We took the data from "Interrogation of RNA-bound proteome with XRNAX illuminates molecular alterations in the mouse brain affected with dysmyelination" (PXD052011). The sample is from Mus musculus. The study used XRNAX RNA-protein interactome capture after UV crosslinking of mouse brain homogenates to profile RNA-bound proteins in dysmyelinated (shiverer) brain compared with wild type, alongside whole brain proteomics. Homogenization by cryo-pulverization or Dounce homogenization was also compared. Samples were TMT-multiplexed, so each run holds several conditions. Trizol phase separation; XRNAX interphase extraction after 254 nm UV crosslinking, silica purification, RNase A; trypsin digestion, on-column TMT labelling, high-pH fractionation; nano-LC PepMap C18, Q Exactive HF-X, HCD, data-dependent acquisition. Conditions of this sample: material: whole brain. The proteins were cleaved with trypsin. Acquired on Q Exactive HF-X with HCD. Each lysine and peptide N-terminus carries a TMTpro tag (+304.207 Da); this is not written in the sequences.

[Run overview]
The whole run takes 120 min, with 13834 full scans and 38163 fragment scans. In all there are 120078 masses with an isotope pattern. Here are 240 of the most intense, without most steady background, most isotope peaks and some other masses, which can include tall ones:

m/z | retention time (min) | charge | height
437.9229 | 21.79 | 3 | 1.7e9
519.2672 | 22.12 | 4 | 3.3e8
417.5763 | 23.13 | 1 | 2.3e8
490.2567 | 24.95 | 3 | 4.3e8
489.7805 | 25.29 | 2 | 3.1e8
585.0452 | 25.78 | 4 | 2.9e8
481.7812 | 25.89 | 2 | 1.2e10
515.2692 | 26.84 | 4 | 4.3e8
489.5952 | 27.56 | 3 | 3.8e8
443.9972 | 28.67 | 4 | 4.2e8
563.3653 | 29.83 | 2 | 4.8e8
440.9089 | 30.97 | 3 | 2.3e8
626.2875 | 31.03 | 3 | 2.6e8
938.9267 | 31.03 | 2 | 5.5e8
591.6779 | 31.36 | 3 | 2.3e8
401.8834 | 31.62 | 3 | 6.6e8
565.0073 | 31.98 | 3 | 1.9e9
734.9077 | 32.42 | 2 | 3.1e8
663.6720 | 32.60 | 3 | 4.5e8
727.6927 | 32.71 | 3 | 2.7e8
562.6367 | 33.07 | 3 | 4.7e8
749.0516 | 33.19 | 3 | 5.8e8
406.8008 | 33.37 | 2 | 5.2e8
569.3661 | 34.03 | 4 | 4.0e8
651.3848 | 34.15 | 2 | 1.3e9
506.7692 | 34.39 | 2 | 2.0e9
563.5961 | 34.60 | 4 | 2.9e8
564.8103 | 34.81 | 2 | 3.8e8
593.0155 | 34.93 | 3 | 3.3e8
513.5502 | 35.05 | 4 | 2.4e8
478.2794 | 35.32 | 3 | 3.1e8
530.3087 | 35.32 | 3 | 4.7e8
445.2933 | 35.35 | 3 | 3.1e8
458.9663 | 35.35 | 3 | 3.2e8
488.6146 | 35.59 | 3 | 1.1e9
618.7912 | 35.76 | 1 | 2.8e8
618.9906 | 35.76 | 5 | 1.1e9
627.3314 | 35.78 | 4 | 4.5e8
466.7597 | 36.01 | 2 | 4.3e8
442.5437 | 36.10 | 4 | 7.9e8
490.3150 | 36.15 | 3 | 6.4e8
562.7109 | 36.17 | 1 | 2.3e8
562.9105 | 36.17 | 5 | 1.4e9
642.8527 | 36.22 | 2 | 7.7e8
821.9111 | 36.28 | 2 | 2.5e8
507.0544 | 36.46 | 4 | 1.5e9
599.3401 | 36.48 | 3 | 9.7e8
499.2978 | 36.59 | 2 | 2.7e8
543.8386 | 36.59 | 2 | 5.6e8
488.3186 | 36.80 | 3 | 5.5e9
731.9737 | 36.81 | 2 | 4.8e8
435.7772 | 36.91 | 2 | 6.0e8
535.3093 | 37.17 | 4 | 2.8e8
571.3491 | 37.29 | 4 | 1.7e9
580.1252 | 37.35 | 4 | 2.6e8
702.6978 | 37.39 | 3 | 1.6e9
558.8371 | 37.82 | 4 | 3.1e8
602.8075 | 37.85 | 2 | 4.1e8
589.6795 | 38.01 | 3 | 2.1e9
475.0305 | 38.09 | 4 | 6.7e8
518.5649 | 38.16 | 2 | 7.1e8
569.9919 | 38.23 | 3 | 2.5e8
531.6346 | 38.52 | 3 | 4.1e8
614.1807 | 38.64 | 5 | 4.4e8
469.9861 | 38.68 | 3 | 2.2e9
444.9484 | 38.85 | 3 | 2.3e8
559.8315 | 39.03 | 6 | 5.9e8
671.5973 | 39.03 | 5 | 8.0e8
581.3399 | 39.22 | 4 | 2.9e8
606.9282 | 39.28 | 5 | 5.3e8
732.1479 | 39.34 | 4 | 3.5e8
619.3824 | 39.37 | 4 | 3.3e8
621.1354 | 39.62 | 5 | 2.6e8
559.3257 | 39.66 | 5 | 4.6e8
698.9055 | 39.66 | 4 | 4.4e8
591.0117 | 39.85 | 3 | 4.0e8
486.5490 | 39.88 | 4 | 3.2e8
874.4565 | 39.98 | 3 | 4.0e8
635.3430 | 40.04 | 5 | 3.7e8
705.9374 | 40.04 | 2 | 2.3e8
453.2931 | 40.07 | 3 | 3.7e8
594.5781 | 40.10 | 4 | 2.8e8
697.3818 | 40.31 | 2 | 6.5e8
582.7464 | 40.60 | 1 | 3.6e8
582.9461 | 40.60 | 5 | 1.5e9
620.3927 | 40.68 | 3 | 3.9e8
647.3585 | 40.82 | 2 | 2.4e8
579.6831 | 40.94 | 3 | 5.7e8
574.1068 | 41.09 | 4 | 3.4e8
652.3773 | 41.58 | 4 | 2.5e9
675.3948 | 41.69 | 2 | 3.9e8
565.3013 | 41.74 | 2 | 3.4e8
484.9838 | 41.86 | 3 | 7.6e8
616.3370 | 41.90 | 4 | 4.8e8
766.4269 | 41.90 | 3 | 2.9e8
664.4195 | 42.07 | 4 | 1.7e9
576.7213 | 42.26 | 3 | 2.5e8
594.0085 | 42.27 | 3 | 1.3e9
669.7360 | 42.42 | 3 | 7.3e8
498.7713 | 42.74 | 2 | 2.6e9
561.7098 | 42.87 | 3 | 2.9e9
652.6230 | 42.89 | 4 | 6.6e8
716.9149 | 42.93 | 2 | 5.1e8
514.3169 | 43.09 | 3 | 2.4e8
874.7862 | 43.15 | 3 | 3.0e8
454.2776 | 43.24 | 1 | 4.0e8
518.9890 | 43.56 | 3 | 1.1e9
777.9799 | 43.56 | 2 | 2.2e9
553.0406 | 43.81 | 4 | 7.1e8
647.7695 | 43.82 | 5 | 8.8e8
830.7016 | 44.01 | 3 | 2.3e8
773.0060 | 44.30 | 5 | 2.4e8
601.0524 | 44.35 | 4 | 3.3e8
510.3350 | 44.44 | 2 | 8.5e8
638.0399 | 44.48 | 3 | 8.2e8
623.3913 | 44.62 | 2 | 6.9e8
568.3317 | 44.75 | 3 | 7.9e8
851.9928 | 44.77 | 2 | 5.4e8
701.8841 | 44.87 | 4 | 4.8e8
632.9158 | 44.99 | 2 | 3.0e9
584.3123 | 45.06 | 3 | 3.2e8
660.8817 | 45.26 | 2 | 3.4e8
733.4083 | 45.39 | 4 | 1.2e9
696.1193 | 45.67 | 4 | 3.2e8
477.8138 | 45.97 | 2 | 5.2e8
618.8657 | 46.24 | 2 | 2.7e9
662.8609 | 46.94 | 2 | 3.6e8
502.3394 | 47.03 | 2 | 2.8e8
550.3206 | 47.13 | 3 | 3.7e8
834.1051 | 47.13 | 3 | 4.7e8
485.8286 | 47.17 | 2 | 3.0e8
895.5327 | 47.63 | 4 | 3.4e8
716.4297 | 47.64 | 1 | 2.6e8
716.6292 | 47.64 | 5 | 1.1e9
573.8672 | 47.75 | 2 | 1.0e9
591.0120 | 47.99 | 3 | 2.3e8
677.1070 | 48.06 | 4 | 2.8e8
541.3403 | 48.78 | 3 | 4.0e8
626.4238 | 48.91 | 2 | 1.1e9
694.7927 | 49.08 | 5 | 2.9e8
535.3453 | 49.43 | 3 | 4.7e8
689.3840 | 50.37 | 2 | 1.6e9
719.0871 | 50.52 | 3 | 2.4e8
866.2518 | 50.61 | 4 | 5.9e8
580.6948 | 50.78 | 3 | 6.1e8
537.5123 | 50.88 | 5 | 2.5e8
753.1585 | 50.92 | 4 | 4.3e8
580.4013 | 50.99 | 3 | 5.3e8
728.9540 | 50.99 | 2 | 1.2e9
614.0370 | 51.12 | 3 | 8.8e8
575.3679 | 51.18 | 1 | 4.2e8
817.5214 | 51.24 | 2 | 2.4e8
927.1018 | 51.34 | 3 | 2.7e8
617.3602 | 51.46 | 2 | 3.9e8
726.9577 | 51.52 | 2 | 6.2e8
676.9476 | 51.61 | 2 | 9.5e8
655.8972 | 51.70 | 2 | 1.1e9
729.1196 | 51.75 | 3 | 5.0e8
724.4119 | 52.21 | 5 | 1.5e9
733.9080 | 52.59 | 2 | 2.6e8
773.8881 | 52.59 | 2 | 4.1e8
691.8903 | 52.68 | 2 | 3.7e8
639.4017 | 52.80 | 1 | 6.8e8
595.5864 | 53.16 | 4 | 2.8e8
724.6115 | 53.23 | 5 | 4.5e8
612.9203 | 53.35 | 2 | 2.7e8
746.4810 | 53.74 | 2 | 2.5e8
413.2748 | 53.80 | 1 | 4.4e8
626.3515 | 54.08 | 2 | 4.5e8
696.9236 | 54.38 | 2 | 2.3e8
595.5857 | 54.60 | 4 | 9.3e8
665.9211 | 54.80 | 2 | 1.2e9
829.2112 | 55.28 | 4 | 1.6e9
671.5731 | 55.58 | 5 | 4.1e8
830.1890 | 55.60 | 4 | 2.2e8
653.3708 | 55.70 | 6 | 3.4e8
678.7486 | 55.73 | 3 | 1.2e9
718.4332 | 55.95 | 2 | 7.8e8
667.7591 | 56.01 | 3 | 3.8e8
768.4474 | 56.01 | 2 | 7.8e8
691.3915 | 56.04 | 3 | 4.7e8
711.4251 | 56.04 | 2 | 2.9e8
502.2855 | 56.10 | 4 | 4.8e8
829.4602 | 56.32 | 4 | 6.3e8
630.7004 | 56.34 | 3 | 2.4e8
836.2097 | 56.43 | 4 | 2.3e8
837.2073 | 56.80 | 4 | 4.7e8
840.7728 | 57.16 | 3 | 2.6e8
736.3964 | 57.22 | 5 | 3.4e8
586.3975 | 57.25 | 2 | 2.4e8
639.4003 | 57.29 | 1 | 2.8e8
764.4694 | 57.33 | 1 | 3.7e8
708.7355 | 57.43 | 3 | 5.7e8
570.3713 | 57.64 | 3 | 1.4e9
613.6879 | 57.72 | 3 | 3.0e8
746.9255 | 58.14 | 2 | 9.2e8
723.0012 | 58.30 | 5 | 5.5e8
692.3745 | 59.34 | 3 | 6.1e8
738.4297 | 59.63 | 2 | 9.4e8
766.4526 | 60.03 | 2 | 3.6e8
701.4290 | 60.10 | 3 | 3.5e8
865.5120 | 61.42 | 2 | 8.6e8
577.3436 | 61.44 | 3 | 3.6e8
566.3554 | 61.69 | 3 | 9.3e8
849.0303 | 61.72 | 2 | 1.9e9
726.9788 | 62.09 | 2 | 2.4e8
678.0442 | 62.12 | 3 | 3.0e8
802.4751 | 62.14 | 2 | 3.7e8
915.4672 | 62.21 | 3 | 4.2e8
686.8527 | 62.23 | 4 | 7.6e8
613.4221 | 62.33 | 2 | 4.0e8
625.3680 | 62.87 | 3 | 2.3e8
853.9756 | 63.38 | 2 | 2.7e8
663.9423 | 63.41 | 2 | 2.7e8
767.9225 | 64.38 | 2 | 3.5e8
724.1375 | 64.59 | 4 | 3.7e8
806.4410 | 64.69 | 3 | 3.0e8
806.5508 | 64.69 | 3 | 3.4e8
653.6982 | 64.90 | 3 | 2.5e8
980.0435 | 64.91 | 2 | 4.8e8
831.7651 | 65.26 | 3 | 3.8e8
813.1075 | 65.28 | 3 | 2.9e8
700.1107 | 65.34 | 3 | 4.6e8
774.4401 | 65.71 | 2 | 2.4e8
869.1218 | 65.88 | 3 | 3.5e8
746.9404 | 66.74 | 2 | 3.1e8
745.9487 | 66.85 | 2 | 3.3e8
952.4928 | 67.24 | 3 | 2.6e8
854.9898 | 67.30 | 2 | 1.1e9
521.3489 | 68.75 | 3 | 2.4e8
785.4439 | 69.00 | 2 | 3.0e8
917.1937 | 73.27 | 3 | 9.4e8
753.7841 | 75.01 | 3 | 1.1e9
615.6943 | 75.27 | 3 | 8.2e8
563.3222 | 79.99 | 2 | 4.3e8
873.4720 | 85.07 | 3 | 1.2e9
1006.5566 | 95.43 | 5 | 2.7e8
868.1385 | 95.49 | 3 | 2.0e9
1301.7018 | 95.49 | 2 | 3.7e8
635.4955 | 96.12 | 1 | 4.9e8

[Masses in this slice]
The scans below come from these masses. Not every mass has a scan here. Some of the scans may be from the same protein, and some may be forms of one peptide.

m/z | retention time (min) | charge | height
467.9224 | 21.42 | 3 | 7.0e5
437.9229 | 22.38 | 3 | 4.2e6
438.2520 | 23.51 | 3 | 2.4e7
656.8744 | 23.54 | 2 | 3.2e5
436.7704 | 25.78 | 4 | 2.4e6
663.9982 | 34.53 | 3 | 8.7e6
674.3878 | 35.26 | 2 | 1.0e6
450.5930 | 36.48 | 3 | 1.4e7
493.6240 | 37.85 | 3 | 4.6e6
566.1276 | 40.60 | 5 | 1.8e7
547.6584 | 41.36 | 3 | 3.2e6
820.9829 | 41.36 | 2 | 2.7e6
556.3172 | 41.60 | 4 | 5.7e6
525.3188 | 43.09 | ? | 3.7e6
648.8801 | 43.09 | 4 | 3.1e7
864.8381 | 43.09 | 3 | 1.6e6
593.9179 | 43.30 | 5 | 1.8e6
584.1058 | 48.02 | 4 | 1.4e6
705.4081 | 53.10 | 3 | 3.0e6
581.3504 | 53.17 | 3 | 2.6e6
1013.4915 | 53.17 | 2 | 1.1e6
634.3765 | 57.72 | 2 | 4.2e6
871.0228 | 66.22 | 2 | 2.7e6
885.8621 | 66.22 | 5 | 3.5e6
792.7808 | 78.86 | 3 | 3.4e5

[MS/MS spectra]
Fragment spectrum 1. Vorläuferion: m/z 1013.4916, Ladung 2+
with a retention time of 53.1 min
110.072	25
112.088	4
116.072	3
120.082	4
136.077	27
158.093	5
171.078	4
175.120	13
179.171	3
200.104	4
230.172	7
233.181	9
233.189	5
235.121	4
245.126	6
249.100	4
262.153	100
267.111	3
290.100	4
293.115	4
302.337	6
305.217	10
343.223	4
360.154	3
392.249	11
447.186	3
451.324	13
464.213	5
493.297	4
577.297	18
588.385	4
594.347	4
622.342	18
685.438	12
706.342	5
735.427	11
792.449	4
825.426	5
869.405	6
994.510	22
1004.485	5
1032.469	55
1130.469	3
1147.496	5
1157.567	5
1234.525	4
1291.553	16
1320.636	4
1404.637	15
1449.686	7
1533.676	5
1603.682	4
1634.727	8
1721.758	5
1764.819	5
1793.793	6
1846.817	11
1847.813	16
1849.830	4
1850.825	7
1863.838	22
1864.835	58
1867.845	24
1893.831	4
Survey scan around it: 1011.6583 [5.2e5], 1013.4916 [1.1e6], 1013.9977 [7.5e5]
First choice: STELGSDYYELSDSR, secure
What each peak is: 112.088 -> imm. R-NH3; 136.077 -> imm. Y; 158.093 -> y(1)-NH3; 175.120 -> y(1); 245.126 -> y(2)-NH3; 262.153 -> y(2); 290.100 -> int SDS; 293.115 -> int YE; 305.217 -> intact tag; 360.154 -> y(3)-NH3; 392.249 -> b(1); 447.186 -> y(4)-NH3; 464.213 -> y(4); 493.297 -> b(2); 577.297 -> y(5); 594.347 -> a(3); 622.342 -> b(3); 706.342 -> y(6); 735.427 -> b(4); 792.449 -> b(5); 869.405 -> y(7); 994.510 -> b(7); 1004.485 -> p-H2O²⁺; 1032.469 -> y(8); 1130.469 -> y(9)-NH3; 1147.496 -> y(9); 1157.567 -> b(8); 1234.525 -> y(10); 1291.553 -> y(11); 1320.636 -> b(9); 1404.637 -> y(12); 1449.686 -> b(10); 1533.676 -> y(13); 1634.727 -> y(14); 1764.819 -> b(13)

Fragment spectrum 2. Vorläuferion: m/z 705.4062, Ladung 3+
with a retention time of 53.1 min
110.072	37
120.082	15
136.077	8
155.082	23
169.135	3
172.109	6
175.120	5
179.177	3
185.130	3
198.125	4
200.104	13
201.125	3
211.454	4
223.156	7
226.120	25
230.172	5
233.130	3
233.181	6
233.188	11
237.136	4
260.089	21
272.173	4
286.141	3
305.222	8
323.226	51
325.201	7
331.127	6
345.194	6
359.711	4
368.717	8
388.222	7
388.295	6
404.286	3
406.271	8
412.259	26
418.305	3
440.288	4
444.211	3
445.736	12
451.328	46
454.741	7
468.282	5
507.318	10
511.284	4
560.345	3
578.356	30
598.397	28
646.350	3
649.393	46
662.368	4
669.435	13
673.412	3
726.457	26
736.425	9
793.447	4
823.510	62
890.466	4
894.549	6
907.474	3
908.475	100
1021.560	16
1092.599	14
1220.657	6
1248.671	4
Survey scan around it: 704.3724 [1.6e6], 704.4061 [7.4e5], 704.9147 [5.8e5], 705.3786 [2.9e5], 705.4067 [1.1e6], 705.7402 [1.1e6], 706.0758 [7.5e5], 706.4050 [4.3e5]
First choice: TTAASGDLAQAPGAFK, secure
What each peak is: 120.082 -> imm. F; 155.082 -> int PG; 172.109 -> int AQ-CO; 185.130 -> int LA; 200.104 -> int AQ; 226.120 -> int APG; 260.089 -> int SGD; 286.141 -> int GDL; 331.127 -> int ASGD; 406.271 -> b(1); 412.259 -> y(5)²⁺; 451.328 -> y(1); 507.318 -> b(2); 560.345 -> b(3)-H2O; 578.356 -> b(3); 598.397 -> y(2); 649.393 -> b(4); 669.435 -> y(3); 726.457 -> y(4); 736.425 -> b(5); 793.447 -> b(6); 823.510 -> y(5); 890.466 -> b(7)-H2O; 894.549 -> y(6); 908.475 -> b(7); 1021.560 -> b(8); 1092.599 -> b(9); 1220.657 -> b(10)

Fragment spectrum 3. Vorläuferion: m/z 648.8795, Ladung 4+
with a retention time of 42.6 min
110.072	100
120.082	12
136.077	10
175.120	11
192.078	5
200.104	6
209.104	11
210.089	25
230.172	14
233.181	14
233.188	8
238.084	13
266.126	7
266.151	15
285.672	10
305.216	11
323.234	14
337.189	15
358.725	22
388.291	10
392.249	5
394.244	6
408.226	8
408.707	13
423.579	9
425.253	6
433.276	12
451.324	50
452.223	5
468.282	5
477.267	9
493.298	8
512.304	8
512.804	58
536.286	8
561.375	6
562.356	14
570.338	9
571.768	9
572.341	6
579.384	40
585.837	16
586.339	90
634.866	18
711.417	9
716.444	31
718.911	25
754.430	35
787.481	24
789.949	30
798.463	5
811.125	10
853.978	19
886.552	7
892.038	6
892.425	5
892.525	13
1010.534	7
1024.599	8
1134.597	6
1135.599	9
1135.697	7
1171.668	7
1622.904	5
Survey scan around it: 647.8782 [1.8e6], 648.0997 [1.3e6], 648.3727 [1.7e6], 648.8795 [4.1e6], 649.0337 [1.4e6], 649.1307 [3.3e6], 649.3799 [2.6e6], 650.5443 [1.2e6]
First choice: GDKDFPPAAAQVAHQK, secure
What each peak is: 110.072 -> imm. H; 120.082 -> imm. F; 200.104 -> int AQ; 209.104 -> int AH; 266.126 -> int HQ; 266.151 -> int PPA; 305.216 -> intact tag; 337.189 -> int PPAA; 358.725 -> y(3)²⁺; 394.244 -> y(4)²⁺; 408.226 -> int PPAAA; 451.324 -> y(1); 477.267 -> b(2); 512.804 -> b(4)²⁺; 536.286 -> int PPAAAQ; 561.375 -> y(2)-H2O; 562.356 -> y(2)-NH3; 570.338 -> y(8)-NH3²⁺; 579.384 -> y(2); 586.339 -> b(5)²⁺; 634.866 -> b(6)²⁺; 711.417 -> y(11)²⁺; 716.444 -> y(3); 718.911 -> b(8)²⁺; 754.430 -> b(9)²⁺; 787.481 -> y(4); 789.949 -> b(10)²⁺; 853.978 -> b(11)²⁺; 886.552 -> y(5); 1024.599 -> b(4); 1171.668 -> b(5)

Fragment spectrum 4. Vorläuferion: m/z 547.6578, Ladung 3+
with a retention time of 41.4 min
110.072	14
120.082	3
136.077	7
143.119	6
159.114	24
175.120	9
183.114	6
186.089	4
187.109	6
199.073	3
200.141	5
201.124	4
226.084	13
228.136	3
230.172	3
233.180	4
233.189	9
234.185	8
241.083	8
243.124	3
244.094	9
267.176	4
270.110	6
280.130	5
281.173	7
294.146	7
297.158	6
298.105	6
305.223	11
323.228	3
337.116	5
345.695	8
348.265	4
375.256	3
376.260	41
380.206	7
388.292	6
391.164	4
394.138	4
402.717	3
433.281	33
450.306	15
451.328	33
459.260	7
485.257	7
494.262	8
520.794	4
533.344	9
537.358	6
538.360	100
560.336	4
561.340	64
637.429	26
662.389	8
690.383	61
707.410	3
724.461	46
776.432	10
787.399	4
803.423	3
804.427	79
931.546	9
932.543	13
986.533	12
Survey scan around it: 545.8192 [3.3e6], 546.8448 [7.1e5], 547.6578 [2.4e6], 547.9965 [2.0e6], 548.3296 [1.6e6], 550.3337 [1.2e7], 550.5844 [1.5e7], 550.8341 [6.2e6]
First choice: AGQENISVSK, secure
What each peak is: 159.114 -> int SV-CO; 183.114 -> int IS-H2O; 186.089 -> int GQ; 187.109 -> int SV; 200.141 -> int NI-CO; 201.124 -> int IS; 226.084 -> int EN-H2O; 228.136 -> int NI; 244.094 -> int EN; 348.265 -> a(1); 376.260 -> b(1); 433.281 -> b(2); 451.328 -> y(1); 533.344 -> a(3); 538.360 -> y(2); 561.340 -> b(3); 637.429 -> y(3); 662.389 -> a(4); 690.383 -> b(4); 724.461 -> y(4); 776.432 -> a(5); 787.399 -> b(5)-NH3; 804.427 -> b(5); 986.533 -> b(7)-H2O

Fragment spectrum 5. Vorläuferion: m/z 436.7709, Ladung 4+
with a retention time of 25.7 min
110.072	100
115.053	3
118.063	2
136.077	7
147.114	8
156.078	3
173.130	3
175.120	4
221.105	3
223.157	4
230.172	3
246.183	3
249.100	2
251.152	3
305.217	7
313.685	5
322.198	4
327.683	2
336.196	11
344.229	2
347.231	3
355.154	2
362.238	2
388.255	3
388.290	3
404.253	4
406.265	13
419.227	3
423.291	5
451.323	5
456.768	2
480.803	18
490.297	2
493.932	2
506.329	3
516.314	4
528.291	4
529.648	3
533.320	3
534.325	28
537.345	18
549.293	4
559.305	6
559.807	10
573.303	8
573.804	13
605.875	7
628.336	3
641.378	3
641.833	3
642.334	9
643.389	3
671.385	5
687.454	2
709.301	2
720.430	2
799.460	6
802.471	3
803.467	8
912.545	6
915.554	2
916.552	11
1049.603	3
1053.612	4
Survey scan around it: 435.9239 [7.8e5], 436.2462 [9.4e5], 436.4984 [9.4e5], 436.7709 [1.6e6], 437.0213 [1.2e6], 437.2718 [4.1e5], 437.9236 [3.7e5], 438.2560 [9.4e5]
First choice: TQHIQQPRK, secure
What each peak is: 110.072 -> imm. H; 223.157 -> int HI-CO; 251.152 -> int HI; 305.217 -> intact tag; 327.683 -> b(3)-NH3²⁺; 336.196 -> b(3)²⁺; 344.229 -> y(3)-NH3²⁺; 404.253 -> y(7)³⁺; 406.265 -> b(1); 451.323 -> y(1); 456.768 -> b(5)²⁺; 480.803 -> y(5)²⁺; 506.329 -> a(2); 516.314 -> b(2)-H2O; 534.325 -> b(2); 537.345 -> y(6)²⁺; 605.875 -> y(7)²⁺; 643.389 -> a(3); 671.385 -> b(3); 687.454 -> y(3)-NH3

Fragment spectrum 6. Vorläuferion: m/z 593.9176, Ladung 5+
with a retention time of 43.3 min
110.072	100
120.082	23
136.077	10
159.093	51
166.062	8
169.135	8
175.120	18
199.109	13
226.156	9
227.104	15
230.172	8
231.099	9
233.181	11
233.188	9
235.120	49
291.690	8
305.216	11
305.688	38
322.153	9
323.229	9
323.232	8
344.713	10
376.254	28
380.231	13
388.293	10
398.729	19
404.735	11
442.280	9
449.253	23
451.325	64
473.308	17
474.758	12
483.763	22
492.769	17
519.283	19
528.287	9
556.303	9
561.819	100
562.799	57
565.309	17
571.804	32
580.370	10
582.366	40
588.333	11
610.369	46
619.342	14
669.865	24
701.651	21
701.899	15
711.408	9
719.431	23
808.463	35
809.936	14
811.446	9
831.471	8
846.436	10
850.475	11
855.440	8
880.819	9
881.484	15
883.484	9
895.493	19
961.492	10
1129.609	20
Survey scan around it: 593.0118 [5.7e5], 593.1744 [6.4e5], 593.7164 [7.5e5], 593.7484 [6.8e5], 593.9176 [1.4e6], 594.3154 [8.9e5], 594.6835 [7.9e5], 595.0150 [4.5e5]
First choice: APHWTSASLTEAAAHPHSPEMK with an M+1 precursor, secure
What each peak is: 110.072 -> imm. H; 159.093 -> imm. W; 199.109 -> int PE-CO; 227.104 -> int PE; 231.099 -> int TE; 235.120 -> int PH; 291.690 -> y(2)²⁺; 305.216 -> intact tag; 305.688 -> b(3)²⁺; 322.153 -> int PHS; 376.254 -> b(1); 398.729 -> b(4)²⁺; 404.735 -> y(4)²⁺; 449.253 -> b(5)²⁺; 451.325 -> y(1); 473.308 -> b(2); 483.763 -> b(6)-H2O²⁺; 492.769 -> b(6)²⁺; 519.283 -> b(7)-H2O²⁺; 528.287 -> b(7)²⁺; 556.303 -> y(7)-H2O²⁺; 562.799 -> b(8)-H2O²⁺; 565.309 -> y(7)²⁺; 571.804 -> b(8)²⁺; 582.366 -> y(2); 610.369 -> b(3); 619.342 -> b(9)-H2O²⁺; 669.865 -> b(10)-H2O²⁺; 711.408 -> y(3); 808.463 -> y(4); 846.436 -> y(13)-H2O²⁺; 855.440 -> y(13)²⁺; 895.493 -> y(5); 1129.609 -> y(7)

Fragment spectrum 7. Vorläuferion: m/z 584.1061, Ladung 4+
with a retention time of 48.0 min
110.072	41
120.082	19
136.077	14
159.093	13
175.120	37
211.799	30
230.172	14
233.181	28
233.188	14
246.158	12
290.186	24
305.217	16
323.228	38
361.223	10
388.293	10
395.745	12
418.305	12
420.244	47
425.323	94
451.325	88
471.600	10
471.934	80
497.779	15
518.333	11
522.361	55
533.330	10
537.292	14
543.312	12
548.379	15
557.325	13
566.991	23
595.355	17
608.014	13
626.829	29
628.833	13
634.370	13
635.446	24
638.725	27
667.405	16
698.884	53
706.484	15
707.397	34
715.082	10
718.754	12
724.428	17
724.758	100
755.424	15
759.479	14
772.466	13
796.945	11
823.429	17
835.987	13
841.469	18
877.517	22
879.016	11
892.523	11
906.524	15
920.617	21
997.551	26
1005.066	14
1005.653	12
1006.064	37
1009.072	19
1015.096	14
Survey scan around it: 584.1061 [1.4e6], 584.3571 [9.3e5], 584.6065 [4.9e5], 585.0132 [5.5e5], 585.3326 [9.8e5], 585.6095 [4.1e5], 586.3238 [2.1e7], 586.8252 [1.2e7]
First choice: DITRPSRPADLTALAK, secure
What each peak is: 305.217 -> intact tag; 395.745 -> b(4)²⁺; 420.244 -> b(1); 451.325 -> y(1); 471.934 -> b(10)³⁺; 522.361 -> y(2); 533.330 -> b(2); 543.312 -> b(12)³⁺; 557.325 -> b(7)-NH3²⁺; 566.991 -> b(13)³⁺; 635.446 -> y(3); 638.725 -> y(15)³⁺; 698.884 -> b(10)-NH3²⁺; 706.484 -> y(4); 707.397 -> b(10)²⁺; 755.424 -> b(11)-NH3²⁺; 772.466 -> y(12)²⁺; 841.469 -> b(13)-NH3²⁺; 892.523 -> y(14)-NH3²⁺; 906.524 -> b(14)²⁺; 920.617 -> y(6)

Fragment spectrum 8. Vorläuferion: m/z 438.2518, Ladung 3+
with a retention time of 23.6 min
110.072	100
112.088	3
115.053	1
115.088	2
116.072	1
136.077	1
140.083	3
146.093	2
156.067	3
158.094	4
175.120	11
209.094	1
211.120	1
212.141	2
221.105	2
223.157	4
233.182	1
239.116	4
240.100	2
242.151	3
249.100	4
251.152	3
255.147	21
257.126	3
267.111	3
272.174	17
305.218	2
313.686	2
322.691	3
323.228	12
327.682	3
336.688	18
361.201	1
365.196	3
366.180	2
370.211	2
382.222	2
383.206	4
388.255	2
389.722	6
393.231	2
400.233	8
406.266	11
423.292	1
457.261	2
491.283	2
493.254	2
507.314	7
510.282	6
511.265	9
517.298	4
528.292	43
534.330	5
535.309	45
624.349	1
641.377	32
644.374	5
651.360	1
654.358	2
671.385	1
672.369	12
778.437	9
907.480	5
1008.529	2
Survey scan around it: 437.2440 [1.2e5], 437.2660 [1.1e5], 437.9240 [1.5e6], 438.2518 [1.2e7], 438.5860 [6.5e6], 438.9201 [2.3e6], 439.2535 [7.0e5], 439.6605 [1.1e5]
First choice: TQ(+0.98)HIQQPR, secure
What each peak is: 110.072 -> imm. H; 112.088 -> imm. R-NH3; 158.094 -> y(1)-NH3; 175.120 -> y(1); 223.157 -> int HI-CO; 239.116 -> int Q(+0.98)H-CO; 242.151 -> int IQ; 251.152 -> int HI; 255.147 -> y(2)-NH3; 257.126 -> int QQ; 267.111 -> int Q(+0.98)H; 272.174 -> y(2); 305.218 -> intact tag; 327.682 -> b(3)-H2O²⁺; 336.688 -> b(3)²⁺; 370.211 -> int IQQ; 382.222 -> y(3)-H2O; 383.206 -> y(3)-NH3; 389.722 -> y(6)²⁺; 393.231 -> b(4)²⁺; 400.233 -> y(3); 406.266 -> b(1); 457.261 -> b(5)²⁺; 507.314 -> a(2); 510.282 -> y(4)-H2O; 511.265 -> y(4)-NH3; 517.298 -> b(2)-H2O; 528.292 -> y(4); 535.309 -> b(2); 624.349 -> y(5)-NH3; 641.377 -> y(5); 644.374 -> a(3); 654.358 -> b(3)-H2O; 672.369 -> b(3); 778.437 -> y(6); 907.480 -> y(7)

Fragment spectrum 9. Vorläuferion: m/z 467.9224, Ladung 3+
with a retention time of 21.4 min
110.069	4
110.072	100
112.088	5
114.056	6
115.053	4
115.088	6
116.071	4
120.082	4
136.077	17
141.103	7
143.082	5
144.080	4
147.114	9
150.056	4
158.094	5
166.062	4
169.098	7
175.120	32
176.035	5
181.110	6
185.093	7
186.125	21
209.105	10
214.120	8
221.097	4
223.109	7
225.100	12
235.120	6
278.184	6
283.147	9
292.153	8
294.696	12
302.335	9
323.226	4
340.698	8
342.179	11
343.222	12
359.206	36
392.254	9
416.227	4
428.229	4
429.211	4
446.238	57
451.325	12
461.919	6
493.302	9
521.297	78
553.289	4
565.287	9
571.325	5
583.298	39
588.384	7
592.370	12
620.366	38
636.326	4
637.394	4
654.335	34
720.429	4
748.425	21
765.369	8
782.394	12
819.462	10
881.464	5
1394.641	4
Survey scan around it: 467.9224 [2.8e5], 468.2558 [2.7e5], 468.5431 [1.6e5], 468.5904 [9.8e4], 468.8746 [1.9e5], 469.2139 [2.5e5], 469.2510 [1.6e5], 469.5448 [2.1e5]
First choice: SEVQAHSPSR, secure
What each peak is: 110.072 -> imm. H; 112.088 -> imm. R-NH3; 158.094 -> y(1)-NH3; 175.120 -> y(1); 181.110 -> int AH-CO; 185.093 -> int SP; 209.105 -> int AH; 225.100 -> int HS; 283.147 -> y(5)-H2O²⁺; 292.153 -> y(5)²⁺; 342.179 -> y(3)-NH3; 359.206 -> y(3); 392.254 -> b(1); 428.229 -> y(4)-H2O; 429.211 -> y(4)-NH3; 446.238 -> y(4); 461.919 -> p-H2O³⁺; 493.302 -> a(2); 521.297 -> b(2); 565.287 -> y(5)-H2O; 583.298 -> y(5); 592.370 -> a(3); 620.366 -> b(3); 636.326 -> y(6)-H2O; 654.335 -> y(6); 720.429 -> a(4); 748.425 -> b(4); 765.369 -> y(7)-NH3; 782.394 -> y(7); 819.462 -> b(5); 881.464 -> y(8)

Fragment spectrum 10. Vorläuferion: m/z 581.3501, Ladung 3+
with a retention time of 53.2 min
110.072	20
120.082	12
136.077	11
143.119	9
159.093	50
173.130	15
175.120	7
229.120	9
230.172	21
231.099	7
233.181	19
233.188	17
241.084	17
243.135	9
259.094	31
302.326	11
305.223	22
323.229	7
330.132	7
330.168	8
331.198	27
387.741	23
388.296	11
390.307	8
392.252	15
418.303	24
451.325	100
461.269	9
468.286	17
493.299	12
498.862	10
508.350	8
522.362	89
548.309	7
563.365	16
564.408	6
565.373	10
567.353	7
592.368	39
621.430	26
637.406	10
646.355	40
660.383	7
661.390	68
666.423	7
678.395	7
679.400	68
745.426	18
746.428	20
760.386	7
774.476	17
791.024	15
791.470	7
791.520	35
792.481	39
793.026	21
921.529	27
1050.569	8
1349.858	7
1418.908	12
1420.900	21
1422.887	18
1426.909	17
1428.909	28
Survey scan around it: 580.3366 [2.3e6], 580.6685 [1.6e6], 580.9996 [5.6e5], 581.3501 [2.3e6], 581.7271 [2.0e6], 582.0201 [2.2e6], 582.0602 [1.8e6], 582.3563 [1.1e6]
First choice: STVSIEEAVAK, secure
What each peak is: 330.132 -> int EEA; 330.168 -> int SIE; 392.252 -> b(1); 451.325 -> y(1); 493.299 -> b(2); 522.362 -> y(2); 592.368 -> b(3); 621.430 -> y(3); 661.390 -> b(4)-H2O; 679.400 -> b(4); 774.476 -> b(5)-H2O; 792.481 -> b(5); 921.529 -> b(6); 1050.569 -> b(7)

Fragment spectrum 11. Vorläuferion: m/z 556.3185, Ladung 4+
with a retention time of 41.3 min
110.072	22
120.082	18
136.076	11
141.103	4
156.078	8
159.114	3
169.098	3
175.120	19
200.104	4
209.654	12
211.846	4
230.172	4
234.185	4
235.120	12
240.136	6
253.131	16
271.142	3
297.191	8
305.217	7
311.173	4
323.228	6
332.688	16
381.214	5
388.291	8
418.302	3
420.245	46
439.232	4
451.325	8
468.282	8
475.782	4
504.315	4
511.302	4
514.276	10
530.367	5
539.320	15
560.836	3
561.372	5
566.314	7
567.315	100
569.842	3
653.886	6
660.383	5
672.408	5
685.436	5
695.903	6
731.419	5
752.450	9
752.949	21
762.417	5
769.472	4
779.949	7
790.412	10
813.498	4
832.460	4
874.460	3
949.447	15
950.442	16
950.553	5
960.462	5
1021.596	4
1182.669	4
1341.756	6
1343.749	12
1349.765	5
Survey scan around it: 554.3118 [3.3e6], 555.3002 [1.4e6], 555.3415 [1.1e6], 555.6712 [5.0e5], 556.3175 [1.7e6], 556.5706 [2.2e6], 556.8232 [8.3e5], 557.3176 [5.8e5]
First choice: DFPPAAAQVAHQKPH, secure
What each peak is: 110.072 -> imm. H; 120.082 -> imm. F; 141.103 -> int PA-CO; 156.078 -> y(1); 169.098 -> int PA; 200.104 -> int AQ; 235.120 -> y(2)-H2O; 240.136 -> int PAA; 253.131 -> y(2); 271.142 -> int AAQ; 305.217 -> intact tag; 311.173 -> int PAAA; 420.245 -> b(1); 439.232 -> int PAAAQ; 475.782 -> y(5)²⁺; 511.302 -> y(6)²⁺; 530.367 -> int KP; 539.320 -> a(2); 560.836 -> y(7)²⁺; 561.372 -> int QK; 567.315 -> b(2); 660.383 -> y(9)²⁺; 685.436 -> y(3); 695.903 -> y(10)²⁺; 731.419 -> y(11)²⁺; 769.472 -> int AHQK; 779.949 -> y(12)²⁺; 813.498 -> y(4); 832.460 -> b(5); 950.553 -> y(5); 1021.596 -> y(6)

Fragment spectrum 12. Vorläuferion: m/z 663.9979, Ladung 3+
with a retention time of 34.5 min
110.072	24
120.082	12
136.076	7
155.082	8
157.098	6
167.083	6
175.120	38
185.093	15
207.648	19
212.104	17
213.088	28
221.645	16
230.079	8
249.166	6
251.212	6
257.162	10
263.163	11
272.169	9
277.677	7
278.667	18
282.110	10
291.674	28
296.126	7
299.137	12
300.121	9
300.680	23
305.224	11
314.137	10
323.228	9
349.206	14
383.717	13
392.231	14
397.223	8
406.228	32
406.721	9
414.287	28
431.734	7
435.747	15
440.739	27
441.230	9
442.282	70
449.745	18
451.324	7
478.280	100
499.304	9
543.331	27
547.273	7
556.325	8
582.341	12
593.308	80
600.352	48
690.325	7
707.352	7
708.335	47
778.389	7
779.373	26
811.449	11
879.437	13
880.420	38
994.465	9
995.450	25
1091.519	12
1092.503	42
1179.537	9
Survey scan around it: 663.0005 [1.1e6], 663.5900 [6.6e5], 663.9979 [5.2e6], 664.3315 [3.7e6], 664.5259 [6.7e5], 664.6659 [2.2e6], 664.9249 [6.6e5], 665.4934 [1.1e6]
First choice: HTGPNSPDTAN(+0.98)DGFVR, probable
What each peak is: 110.072 -> imm. H; 120.082 -> imm. F; 155.082 -> int GP; 157.098 -> int SP-CO; 167.083 -> int SP-H2O; 175.120 -> y(1); 185.093 -> int SP; 212.104 -> int PN; 213.088 -> int PD; 221.645 -> b(1)²⁺; 257.162 -> y(2)-NH3; 263.163 -> b(2)-H2O²⁺; 272.169 -> b(2)²⁺; 282.110 -> int SPD-H2O; 291.674 -> b(3)-H2O²⁺; 296.126 -> int PDT-H2O; 299.137 -> int PNS; 300.121 -> int SPD; 300.680 -> b(3)²⁺; 314.137 -> int PDT; 349.206 -> b(4)²⁺; 397.223 -> b(5)-H2O²⁺; 406.228 -> b(5)²⁺; 414.287 -> a(1); 440.739 -> b(6)-H2O²⁺; 441.230 -> b(6)-NH3²⁺; 442.282 -> b(1); 449.745 -> b(6)²⁺; 478.280 -> y(4); 543.331 -> b(2); 547.273 -> b(8)-NH3²⁺; 582.341 -> b(3)-H2O; 593.308 -> y(5); 600.352 -> b(3); 690.325 -> y(6)-H2O; 708.335 -> y(6); 779.373 -> y(7); 811.449 -> b(5); 880.420 -> y(8); 995.450 -> y(9); 1092.503 -> y(10); 1179.537 -> y(11)

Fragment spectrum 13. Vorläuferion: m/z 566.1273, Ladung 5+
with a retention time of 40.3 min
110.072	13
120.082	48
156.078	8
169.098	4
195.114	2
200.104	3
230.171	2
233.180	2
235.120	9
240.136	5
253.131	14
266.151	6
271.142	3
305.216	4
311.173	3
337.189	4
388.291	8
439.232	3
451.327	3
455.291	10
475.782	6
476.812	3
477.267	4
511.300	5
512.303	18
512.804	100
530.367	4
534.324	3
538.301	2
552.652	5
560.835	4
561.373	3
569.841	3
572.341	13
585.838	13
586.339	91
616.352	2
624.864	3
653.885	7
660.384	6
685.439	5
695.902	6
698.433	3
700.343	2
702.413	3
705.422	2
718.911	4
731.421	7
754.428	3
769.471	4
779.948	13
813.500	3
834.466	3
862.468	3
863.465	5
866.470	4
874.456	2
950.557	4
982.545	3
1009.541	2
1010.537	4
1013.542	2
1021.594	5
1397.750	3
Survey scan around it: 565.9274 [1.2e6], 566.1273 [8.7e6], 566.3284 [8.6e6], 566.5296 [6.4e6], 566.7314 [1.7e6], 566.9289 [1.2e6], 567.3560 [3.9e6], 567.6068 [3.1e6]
Relative to scan 3, this peptide measures about 234.11 Da heavier. Shared peaks include that scan's b(2), b(4)²⁺, b(5)²⁺, b(8)²⁺ and b(9)²⁺. Moved by the same mass, divided by the ion's charge: that scan's y(1) to 685.439 (y(3) here), y(2) to 813.500 (y(4) here), y(3) to 950.557 (y(5) here), y(3)²⁺ to 475.782 (y(5)²⁺ here), y(4) to 1021.594 (y(6) here).
First choice: GDKDFPPAAAQVAHQKPH, secure
What each peak is: 110.072 -> imm. H; 120.082 -> imm. F; 156.078 -> y(1); 169.098 -> int PA; 195.114 -> int PP; 200.104 -> int AQ; 235.120 -> y(2)-H2O; 240.136 -> int PAA; 253.131 -> y(2); 266.151 -> int PPA; 271.142 -> int AAQ; 305.216 -> intact tag; 311.173 -> int PAAA; 337.189 -> int PPAA; 439.232 -> int PAAAQ; 455.291 -> b(3)²⁺; 475.782 -> y(5)²⁺; 477.267 -> b(2); 511.300 -> y(6)²⁺; 512.804 -> b(4)²⁺; 530.367 -> int KP; 538.301 -> int PAAAQV; 552.652 -> y(13)³⁺; 560.835 -> y(7)²⁺; 561.373 -> int QK; 586.339 -> b(5)²⁺; 616.352 -> y(8)-NH3²⁺; 624.864 -> y(8)²⁺; 660.384 -> y(9)²⁺; 685.439 -> y(3); 695.902 -> y(10)²⁺; 698.433 -> int HQK; 718.911 -> b(8)²⁺; 731.421 -> y(11)²⁺; 754.428 -> b(9)²⁺; 769.471 -> int AHQK; 779.948 -> y(12)²⁺; 813.500 -> y(4); 950.557 -> y(5); 1021.594 -> y(6)

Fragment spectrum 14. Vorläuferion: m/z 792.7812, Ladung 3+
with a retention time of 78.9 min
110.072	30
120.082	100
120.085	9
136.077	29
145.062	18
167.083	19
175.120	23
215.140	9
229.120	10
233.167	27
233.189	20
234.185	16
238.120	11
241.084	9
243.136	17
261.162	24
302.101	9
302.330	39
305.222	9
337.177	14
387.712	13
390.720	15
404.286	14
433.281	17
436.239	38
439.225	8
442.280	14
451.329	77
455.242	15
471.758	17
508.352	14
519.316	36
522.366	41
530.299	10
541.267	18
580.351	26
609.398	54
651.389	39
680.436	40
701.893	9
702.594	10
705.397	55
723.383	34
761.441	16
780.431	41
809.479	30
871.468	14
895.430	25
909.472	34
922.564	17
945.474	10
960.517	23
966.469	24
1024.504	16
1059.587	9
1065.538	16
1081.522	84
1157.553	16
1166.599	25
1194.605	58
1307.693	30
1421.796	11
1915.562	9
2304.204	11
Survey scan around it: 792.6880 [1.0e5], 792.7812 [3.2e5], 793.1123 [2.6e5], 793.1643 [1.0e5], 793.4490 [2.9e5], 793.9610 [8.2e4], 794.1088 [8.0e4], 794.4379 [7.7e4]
First choice: QFAEEN(+0.98)GLLFLEASAK, secure
What each peak is: 120.082 -> imm. F; 302.101 -> int EN(+0.98)G; 433.281 -> b(1); 451.329 -> y(1); 522.366 -> y(2); 580.351 -> b(2); 609.398 -> y(3); 651.389 -> b(3); 680.436 -> y(4); 780.431 -> b(4); 809.479 -> y(5); 909.472 -> b(5); 922.564 -> y(6); 1024.504 -> b(6); 1081.522 -> b(7); 1194.605 -> b(8); 1307.693 -> b(9)

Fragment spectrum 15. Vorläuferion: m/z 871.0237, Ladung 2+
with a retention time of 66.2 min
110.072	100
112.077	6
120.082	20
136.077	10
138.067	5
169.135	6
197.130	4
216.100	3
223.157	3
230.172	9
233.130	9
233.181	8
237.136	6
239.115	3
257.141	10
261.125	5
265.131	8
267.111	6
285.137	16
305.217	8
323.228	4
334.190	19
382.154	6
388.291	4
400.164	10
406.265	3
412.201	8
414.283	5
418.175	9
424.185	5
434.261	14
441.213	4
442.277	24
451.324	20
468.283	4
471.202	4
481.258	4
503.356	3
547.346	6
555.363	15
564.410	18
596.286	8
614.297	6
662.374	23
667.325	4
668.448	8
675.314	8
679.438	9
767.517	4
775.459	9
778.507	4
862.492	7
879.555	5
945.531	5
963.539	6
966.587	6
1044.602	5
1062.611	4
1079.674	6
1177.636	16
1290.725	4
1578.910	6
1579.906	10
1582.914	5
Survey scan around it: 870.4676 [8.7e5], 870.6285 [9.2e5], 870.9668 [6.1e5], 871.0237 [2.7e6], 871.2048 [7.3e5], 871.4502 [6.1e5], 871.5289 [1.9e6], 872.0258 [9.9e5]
First choice: ELEVRMDLK, favoured
What each peak is: 305.217 -> intact tag; 406.265 -> a(1); 434.261 -> b(1); 451.324 -> y(1); 547.346 -> b(2); 564.410 -> y(2); 679.438 -> y(3); 775.459 -> b(4); 966.587 -> y(5); 1044.602 -> b(6)-H2O; 1062.611 -> b(6); 1177.636 -> b(7); 1290.725 -> b(8)

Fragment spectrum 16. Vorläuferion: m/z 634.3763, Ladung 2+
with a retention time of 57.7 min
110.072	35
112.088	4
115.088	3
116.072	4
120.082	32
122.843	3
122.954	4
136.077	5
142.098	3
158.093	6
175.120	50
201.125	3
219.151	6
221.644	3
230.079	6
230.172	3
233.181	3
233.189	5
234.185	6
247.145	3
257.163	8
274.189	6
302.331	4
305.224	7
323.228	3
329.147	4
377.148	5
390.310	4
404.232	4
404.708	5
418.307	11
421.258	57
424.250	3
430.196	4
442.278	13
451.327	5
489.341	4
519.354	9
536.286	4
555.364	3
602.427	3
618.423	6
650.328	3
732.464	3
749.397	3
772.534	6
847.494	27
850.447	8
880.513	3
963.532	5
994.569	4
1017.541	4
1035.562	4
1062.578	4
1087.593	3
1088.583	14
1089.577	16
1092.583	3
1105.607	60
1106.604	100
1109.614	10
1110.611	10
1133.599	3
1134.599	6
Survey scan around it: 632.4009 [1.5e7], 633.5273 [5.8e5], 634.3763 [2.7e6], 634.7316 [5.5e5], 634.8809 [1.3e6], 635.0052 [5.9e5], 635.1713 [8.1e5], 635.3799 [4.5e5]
First choice: LTVNDFVR, secure
What each peak is: 112.088 -> imm. R-NH3; 120.082 -> imm. F; 158.093 -> y(1)-NH3; 175.120 -> y(1); 257.163 -> y(2)-NH3; 274.189 -> y(2); 329.147 -> int VND; 377.148 -> int NDF; 390.310 -> a(1); 404.232 -> y(3)-NH3; 418.307 -> b(1); 421.258 -> y(3); 430.196 -> int TVND; 519.354 -> b(2); 536.286 -> y(4); 618.423 -> b(3); 650.328 -> y(5); 732.464 -> b(4); 749.397 -> y(6); 847.494 -> b(5); 850.447 -> y(7); 994.569 -> b(6)

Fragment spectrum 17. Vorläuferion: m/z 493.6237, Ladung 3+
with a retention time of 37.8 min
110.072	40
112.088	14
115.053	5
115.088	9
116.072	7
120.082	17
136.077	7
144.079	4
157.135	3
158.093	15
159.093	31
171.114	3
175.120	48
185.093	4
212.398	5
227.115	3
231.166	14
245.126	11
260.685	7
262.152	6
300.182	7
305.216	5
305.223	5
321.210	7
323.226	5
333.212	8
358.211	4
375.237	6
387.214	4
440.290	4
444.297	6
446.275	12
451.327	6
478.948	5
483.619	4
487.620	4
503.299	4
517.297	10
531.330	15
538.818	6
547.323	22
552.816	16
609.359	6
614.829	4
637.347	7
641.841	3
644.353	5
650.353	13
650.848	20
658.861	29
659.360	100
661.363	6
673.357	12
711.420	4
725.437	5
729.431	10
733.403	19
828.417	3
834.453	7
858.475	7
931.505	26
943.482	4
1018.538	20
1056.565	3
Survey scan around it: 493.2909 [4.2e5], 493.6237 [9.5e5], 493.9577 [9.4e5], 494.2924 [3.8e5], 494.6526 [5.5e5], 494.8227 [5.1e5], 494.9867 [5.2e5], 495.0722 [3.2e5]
First choice: RSPTWTALSR, secure
What each peak is: 112.088 -> imm. R-NH3; 158.093 -> y(1)-NH3; 159.093 -> imm. W; 175.120 -> y(1); 231.166 -> b(1)²⁺; 245.126 -> y(2)-NH3; 262.152 -> y(2); 305.216 -> intact tag; 358.211 -> y(3)-NH3; 375.237 -> y(3); 446.275 -> y(4); 487.620 -> p-H2O³⁺; 517.297 -> b(6)²⁺; 547.323 -> y(5); 552.816 -> b(7)²⁺; 609.359 -> b(8)²⁺; 644.353 -> b(9)-NH3²⁺; 729.431 -> b(4)-NH3; 733.403 -> y(6); 834.453 -> y(7); 931.505 -> y(8); 1018.538 -> y(9)

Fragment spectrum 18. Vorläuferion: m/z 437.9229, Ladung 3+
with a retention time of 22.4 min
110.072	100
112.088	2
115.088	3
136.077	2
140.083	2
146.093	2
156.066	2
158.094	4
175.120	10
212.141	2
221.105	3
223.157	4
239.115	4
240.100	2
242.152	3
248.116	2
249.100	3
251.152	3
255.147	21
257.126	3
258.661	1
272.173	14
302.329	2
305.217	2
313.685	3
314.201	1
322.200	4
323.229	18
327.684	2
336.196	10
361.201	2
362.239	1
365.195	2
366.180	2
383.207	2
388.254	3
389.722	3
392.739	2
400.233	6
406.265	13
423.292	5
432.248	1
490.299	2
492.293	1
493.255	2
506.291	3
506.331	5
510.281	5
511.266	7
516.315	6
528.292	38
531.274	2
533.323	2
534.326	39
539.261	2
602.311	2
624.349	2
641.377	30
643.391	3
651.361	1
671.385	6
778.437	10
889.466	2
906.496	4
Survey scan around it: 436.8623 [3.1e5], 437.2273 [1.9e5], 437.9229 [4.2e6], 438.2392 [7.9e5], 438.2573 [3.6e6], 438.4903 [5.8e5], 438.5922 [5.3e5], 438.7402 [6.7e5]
Compared with scan 8, the neutral mass is about 0.99 Da lighter. Shared peaks include that scan's b(1), y(1), y(2), y(3), y(4), y(5), y(6) and y(6)²⁺. Moved by the same mass, divided by the ion's charge: that scan's b(2) to 534.326, b(3) to 671.385, b(3)²⁺ to 336.196, b(4)²⁺ to 392.739, y(7) to 906.496.
First choice: TQHIQQPR, secure
What each peak is: 110.072 -> imm. H; 112.088 -> imm. R-NH3; 158.094 -> y(1)-NH3; 175.120 -> y(1); 223.157 -> int HI-CO; 242.152 -> int IQ; 251.152 -> int HI; 255.147 -> y(2)-NH3; 257.126 -> int QQ; 272.173 -> y(2); 305.217 -> intact tag; 327.684 -> b(3)-NH3²⁺; 336.196 -> b(3)²⁺; 383.207 -> y(3)-NH3; 389.722 -> y(6)²⁺; 392.739 -> b(4)²⁺; 400.233 -> y(3); 406.265 -> b(1); 432.248 -> p-NH3³⁺; 506.331 -> a(2); 510.281 -> y(4)-H2O; 511.266 -> y(4)-NH3; 516.315 -> b(2)-H2O; 528.292 -> y(4); 534.326 -> b(2); 624.349 -> y(5)-NH3; 641.377 -> y(5); 643.391 -> a(3); 671.385 -> b(3); 778.437 -> y(6); 889.466 -> y(7)-NH3; 906.496 -> y(7)

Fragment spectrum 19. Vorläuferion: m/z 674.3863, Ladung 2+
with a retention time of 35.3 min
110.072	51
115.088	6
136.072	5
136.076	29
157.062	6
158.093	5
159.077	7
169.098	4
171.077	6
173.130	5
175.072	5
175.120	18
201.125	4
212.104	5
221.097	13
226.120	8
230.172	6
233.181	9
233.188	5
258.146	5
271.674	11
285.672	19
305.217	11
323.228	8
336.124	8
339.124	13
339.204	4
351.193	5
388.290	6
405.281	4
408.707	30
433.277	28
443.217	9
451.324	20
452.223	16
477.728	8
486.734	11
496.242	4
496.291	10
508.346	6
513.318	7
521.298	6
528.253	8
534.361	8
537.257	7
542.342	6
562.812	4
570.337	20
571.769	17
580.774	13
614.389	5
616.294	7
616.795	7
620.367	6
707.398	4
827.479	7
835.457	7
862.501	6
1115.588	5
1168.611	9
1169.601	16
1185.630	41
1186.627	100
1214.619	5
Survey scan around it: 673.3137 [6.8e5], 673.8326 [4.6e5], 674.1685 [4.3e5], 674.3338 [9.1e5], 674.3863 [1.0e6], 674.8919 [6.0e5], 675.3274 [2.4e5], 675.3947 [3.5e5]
First choice: SEVSQPQLR, probable
What each peak is: 158.093 -> y(1)-NH3; 175.120 -> y(1); 305.217 -> intact tag; 496.291 -> y(4)-NH3; 513.318 -> y(4); 521.298 -> b(2); 620.367 -> b(3); 707.398 -> b(4); 827.479 -> y(7); 835.457 -> b(5)

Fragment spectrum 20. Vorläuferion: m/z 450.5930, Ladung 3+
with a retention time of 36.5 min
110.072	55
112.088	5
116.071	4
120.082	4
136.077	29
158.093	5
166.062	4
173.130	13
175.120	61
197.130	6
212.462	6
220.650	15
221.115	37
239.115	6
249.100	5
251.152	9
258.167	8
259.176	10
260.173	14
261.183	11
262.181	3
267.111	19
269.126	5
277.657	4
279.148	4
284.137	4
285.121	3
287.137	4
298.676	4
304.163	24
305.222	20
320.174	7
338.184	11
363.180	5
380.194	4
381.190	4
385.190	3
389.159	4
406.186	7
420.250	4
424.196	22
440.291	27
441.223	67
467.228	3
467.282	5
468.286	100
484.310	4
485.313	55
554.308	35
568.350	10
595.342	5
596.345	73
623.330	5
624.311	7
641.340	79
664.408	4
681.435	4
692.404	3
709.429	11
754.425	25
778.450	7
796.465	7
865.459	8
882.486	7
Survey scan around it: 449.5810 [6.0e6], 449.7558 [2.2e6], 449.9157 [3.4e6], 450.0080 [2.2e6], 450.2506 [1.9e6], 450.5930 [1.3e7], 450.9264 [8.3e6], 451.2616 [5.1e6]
First choice: YQLSIHER, secure
What each peak is: 110.072 -> imm. H; 112.088 -> imm. R-NH3; 136.077 -> imm. Y; 158.093 -> y(1)-NH3; 175.120 -> y(1); 221.115 -> y(3)²⁺; 239.115 -> int HE-CO; 249.100 -> int HE-H2O; 251.152 -> int IH; 267.111 -> int HE; 277.657 -> y(4)²⁺; 287.137 -> y(2)-NH3; 304.163 -> y(2); 320.174 -> int SIH-H2O; 338.184 -> int SIH; 380.194 -> int IHE; 424.196 -> y(3)-NH3; 441.223 -> y(3); 467.228 -> int SIHE; 554.308 -> y(4); 568.350 -> a(2); 596.345 -> b(2); 623.330 -> y(5)-H2O; 624.311 -> y(5)-NH3; 641.340 -> y(5); 681.435 -> a(3); 692.404 -> b(3)-NH3; 709.429 -> b(3); 754.425 -> y(6); 778.450 -> b(4)-H2O; 796.465 -> b(4); 865.459 -> y(7)-NH3; 882.486 -> y(7)

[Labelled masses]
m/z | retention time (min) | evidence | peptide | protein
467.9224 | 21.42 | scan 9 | SEVQAHSPSR | Map2
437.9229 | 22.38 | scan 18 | TQHIQQPR | Dap
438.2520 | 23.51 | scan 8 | TQ(+0.98)HIQQPR | Dap
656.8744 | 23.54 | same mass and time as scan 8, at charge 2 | TQ(+0.98)HIQQPR | Dap
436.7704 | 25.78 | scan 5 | TQHIQQPRK | Dap
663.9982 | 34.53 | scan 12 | HTGPNSPDTAN(+0.98)DGFVR | Hnrnph1 (or a close relative)
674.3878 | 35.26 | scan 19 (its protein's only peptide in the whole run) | SEVSQPQLR | Nacad (rests on one peptide)
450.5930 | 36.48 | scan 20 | YQLSIHER | Atp1a2
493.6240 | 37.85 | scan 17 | RSPTWTALSR | Atp1a2
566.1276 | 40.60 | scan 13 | GDKDFPPAAAQVAHQKPH | Dap
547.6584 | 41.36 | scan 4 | AGQENISVSK | Atp1a2
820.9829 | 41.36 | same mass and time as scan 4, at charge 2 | AGQENISVSK | Atp1a2
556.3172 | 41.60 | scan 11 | DFPPAAAQVAHQKPH | Dap
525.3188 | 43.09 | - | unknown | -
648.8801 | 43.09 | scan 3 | GDKDFPPAAAQVAHQK | Dap
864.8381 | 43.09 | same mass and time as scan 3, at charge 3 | GDKDFPPAAAQVAHQK | Dap
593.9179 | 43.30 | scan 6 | APHWTSASLTEAAAHPHSPEMK with an M+1 precursor | Map2
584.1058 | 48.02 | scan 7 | DITRPSRPADLTALAK | Tnik
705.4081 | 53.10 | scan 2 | TTAASGDLAQAPGAFK | Map2
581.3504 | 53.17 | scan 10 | STVSIEEAVAK | Map2
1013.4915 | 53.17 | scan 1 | STELGSDYYELSDSR | Map2
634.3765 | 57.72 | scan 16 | LTVNDFVR | Slc25a12 (or a close relative)
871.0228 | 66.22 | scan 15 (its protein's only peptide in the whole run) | ELEVRMDLK (uncertain) | Ttc17, if the peptide is right (rests on one peptide)
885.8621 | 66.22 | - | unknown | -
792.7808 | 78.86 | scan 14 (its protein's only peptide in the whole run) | QFAEEN(+0.98)GLLFLEASAK | Rab14 (rests on one peptide)

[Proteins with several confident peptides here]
- Scans 1, 2, 6, 9 and 10: 5 peptides of Microtubule-associated protein 2 (Map2, P20357). These scans cover residues 11-32, 444-454, 583-597, 1479-1488 and 1511-1526 of its 1828 residues.
- Scans 3, 5, 8, 11, 13 and 18: 5 peptides of Death-associated protein 1 (Dap, Q91XC8). These scans cover residues 66-83 and 94-102 of its 102 residues.
- Scans 4, 17 and 20: 3 peptides of Sodium/potassium-transporting ATPase subunit alpha-2 (Atp1a2, Q6PIE5). These scans cover residues 412-421, 433-442 and 486-493 of its 1020 residues.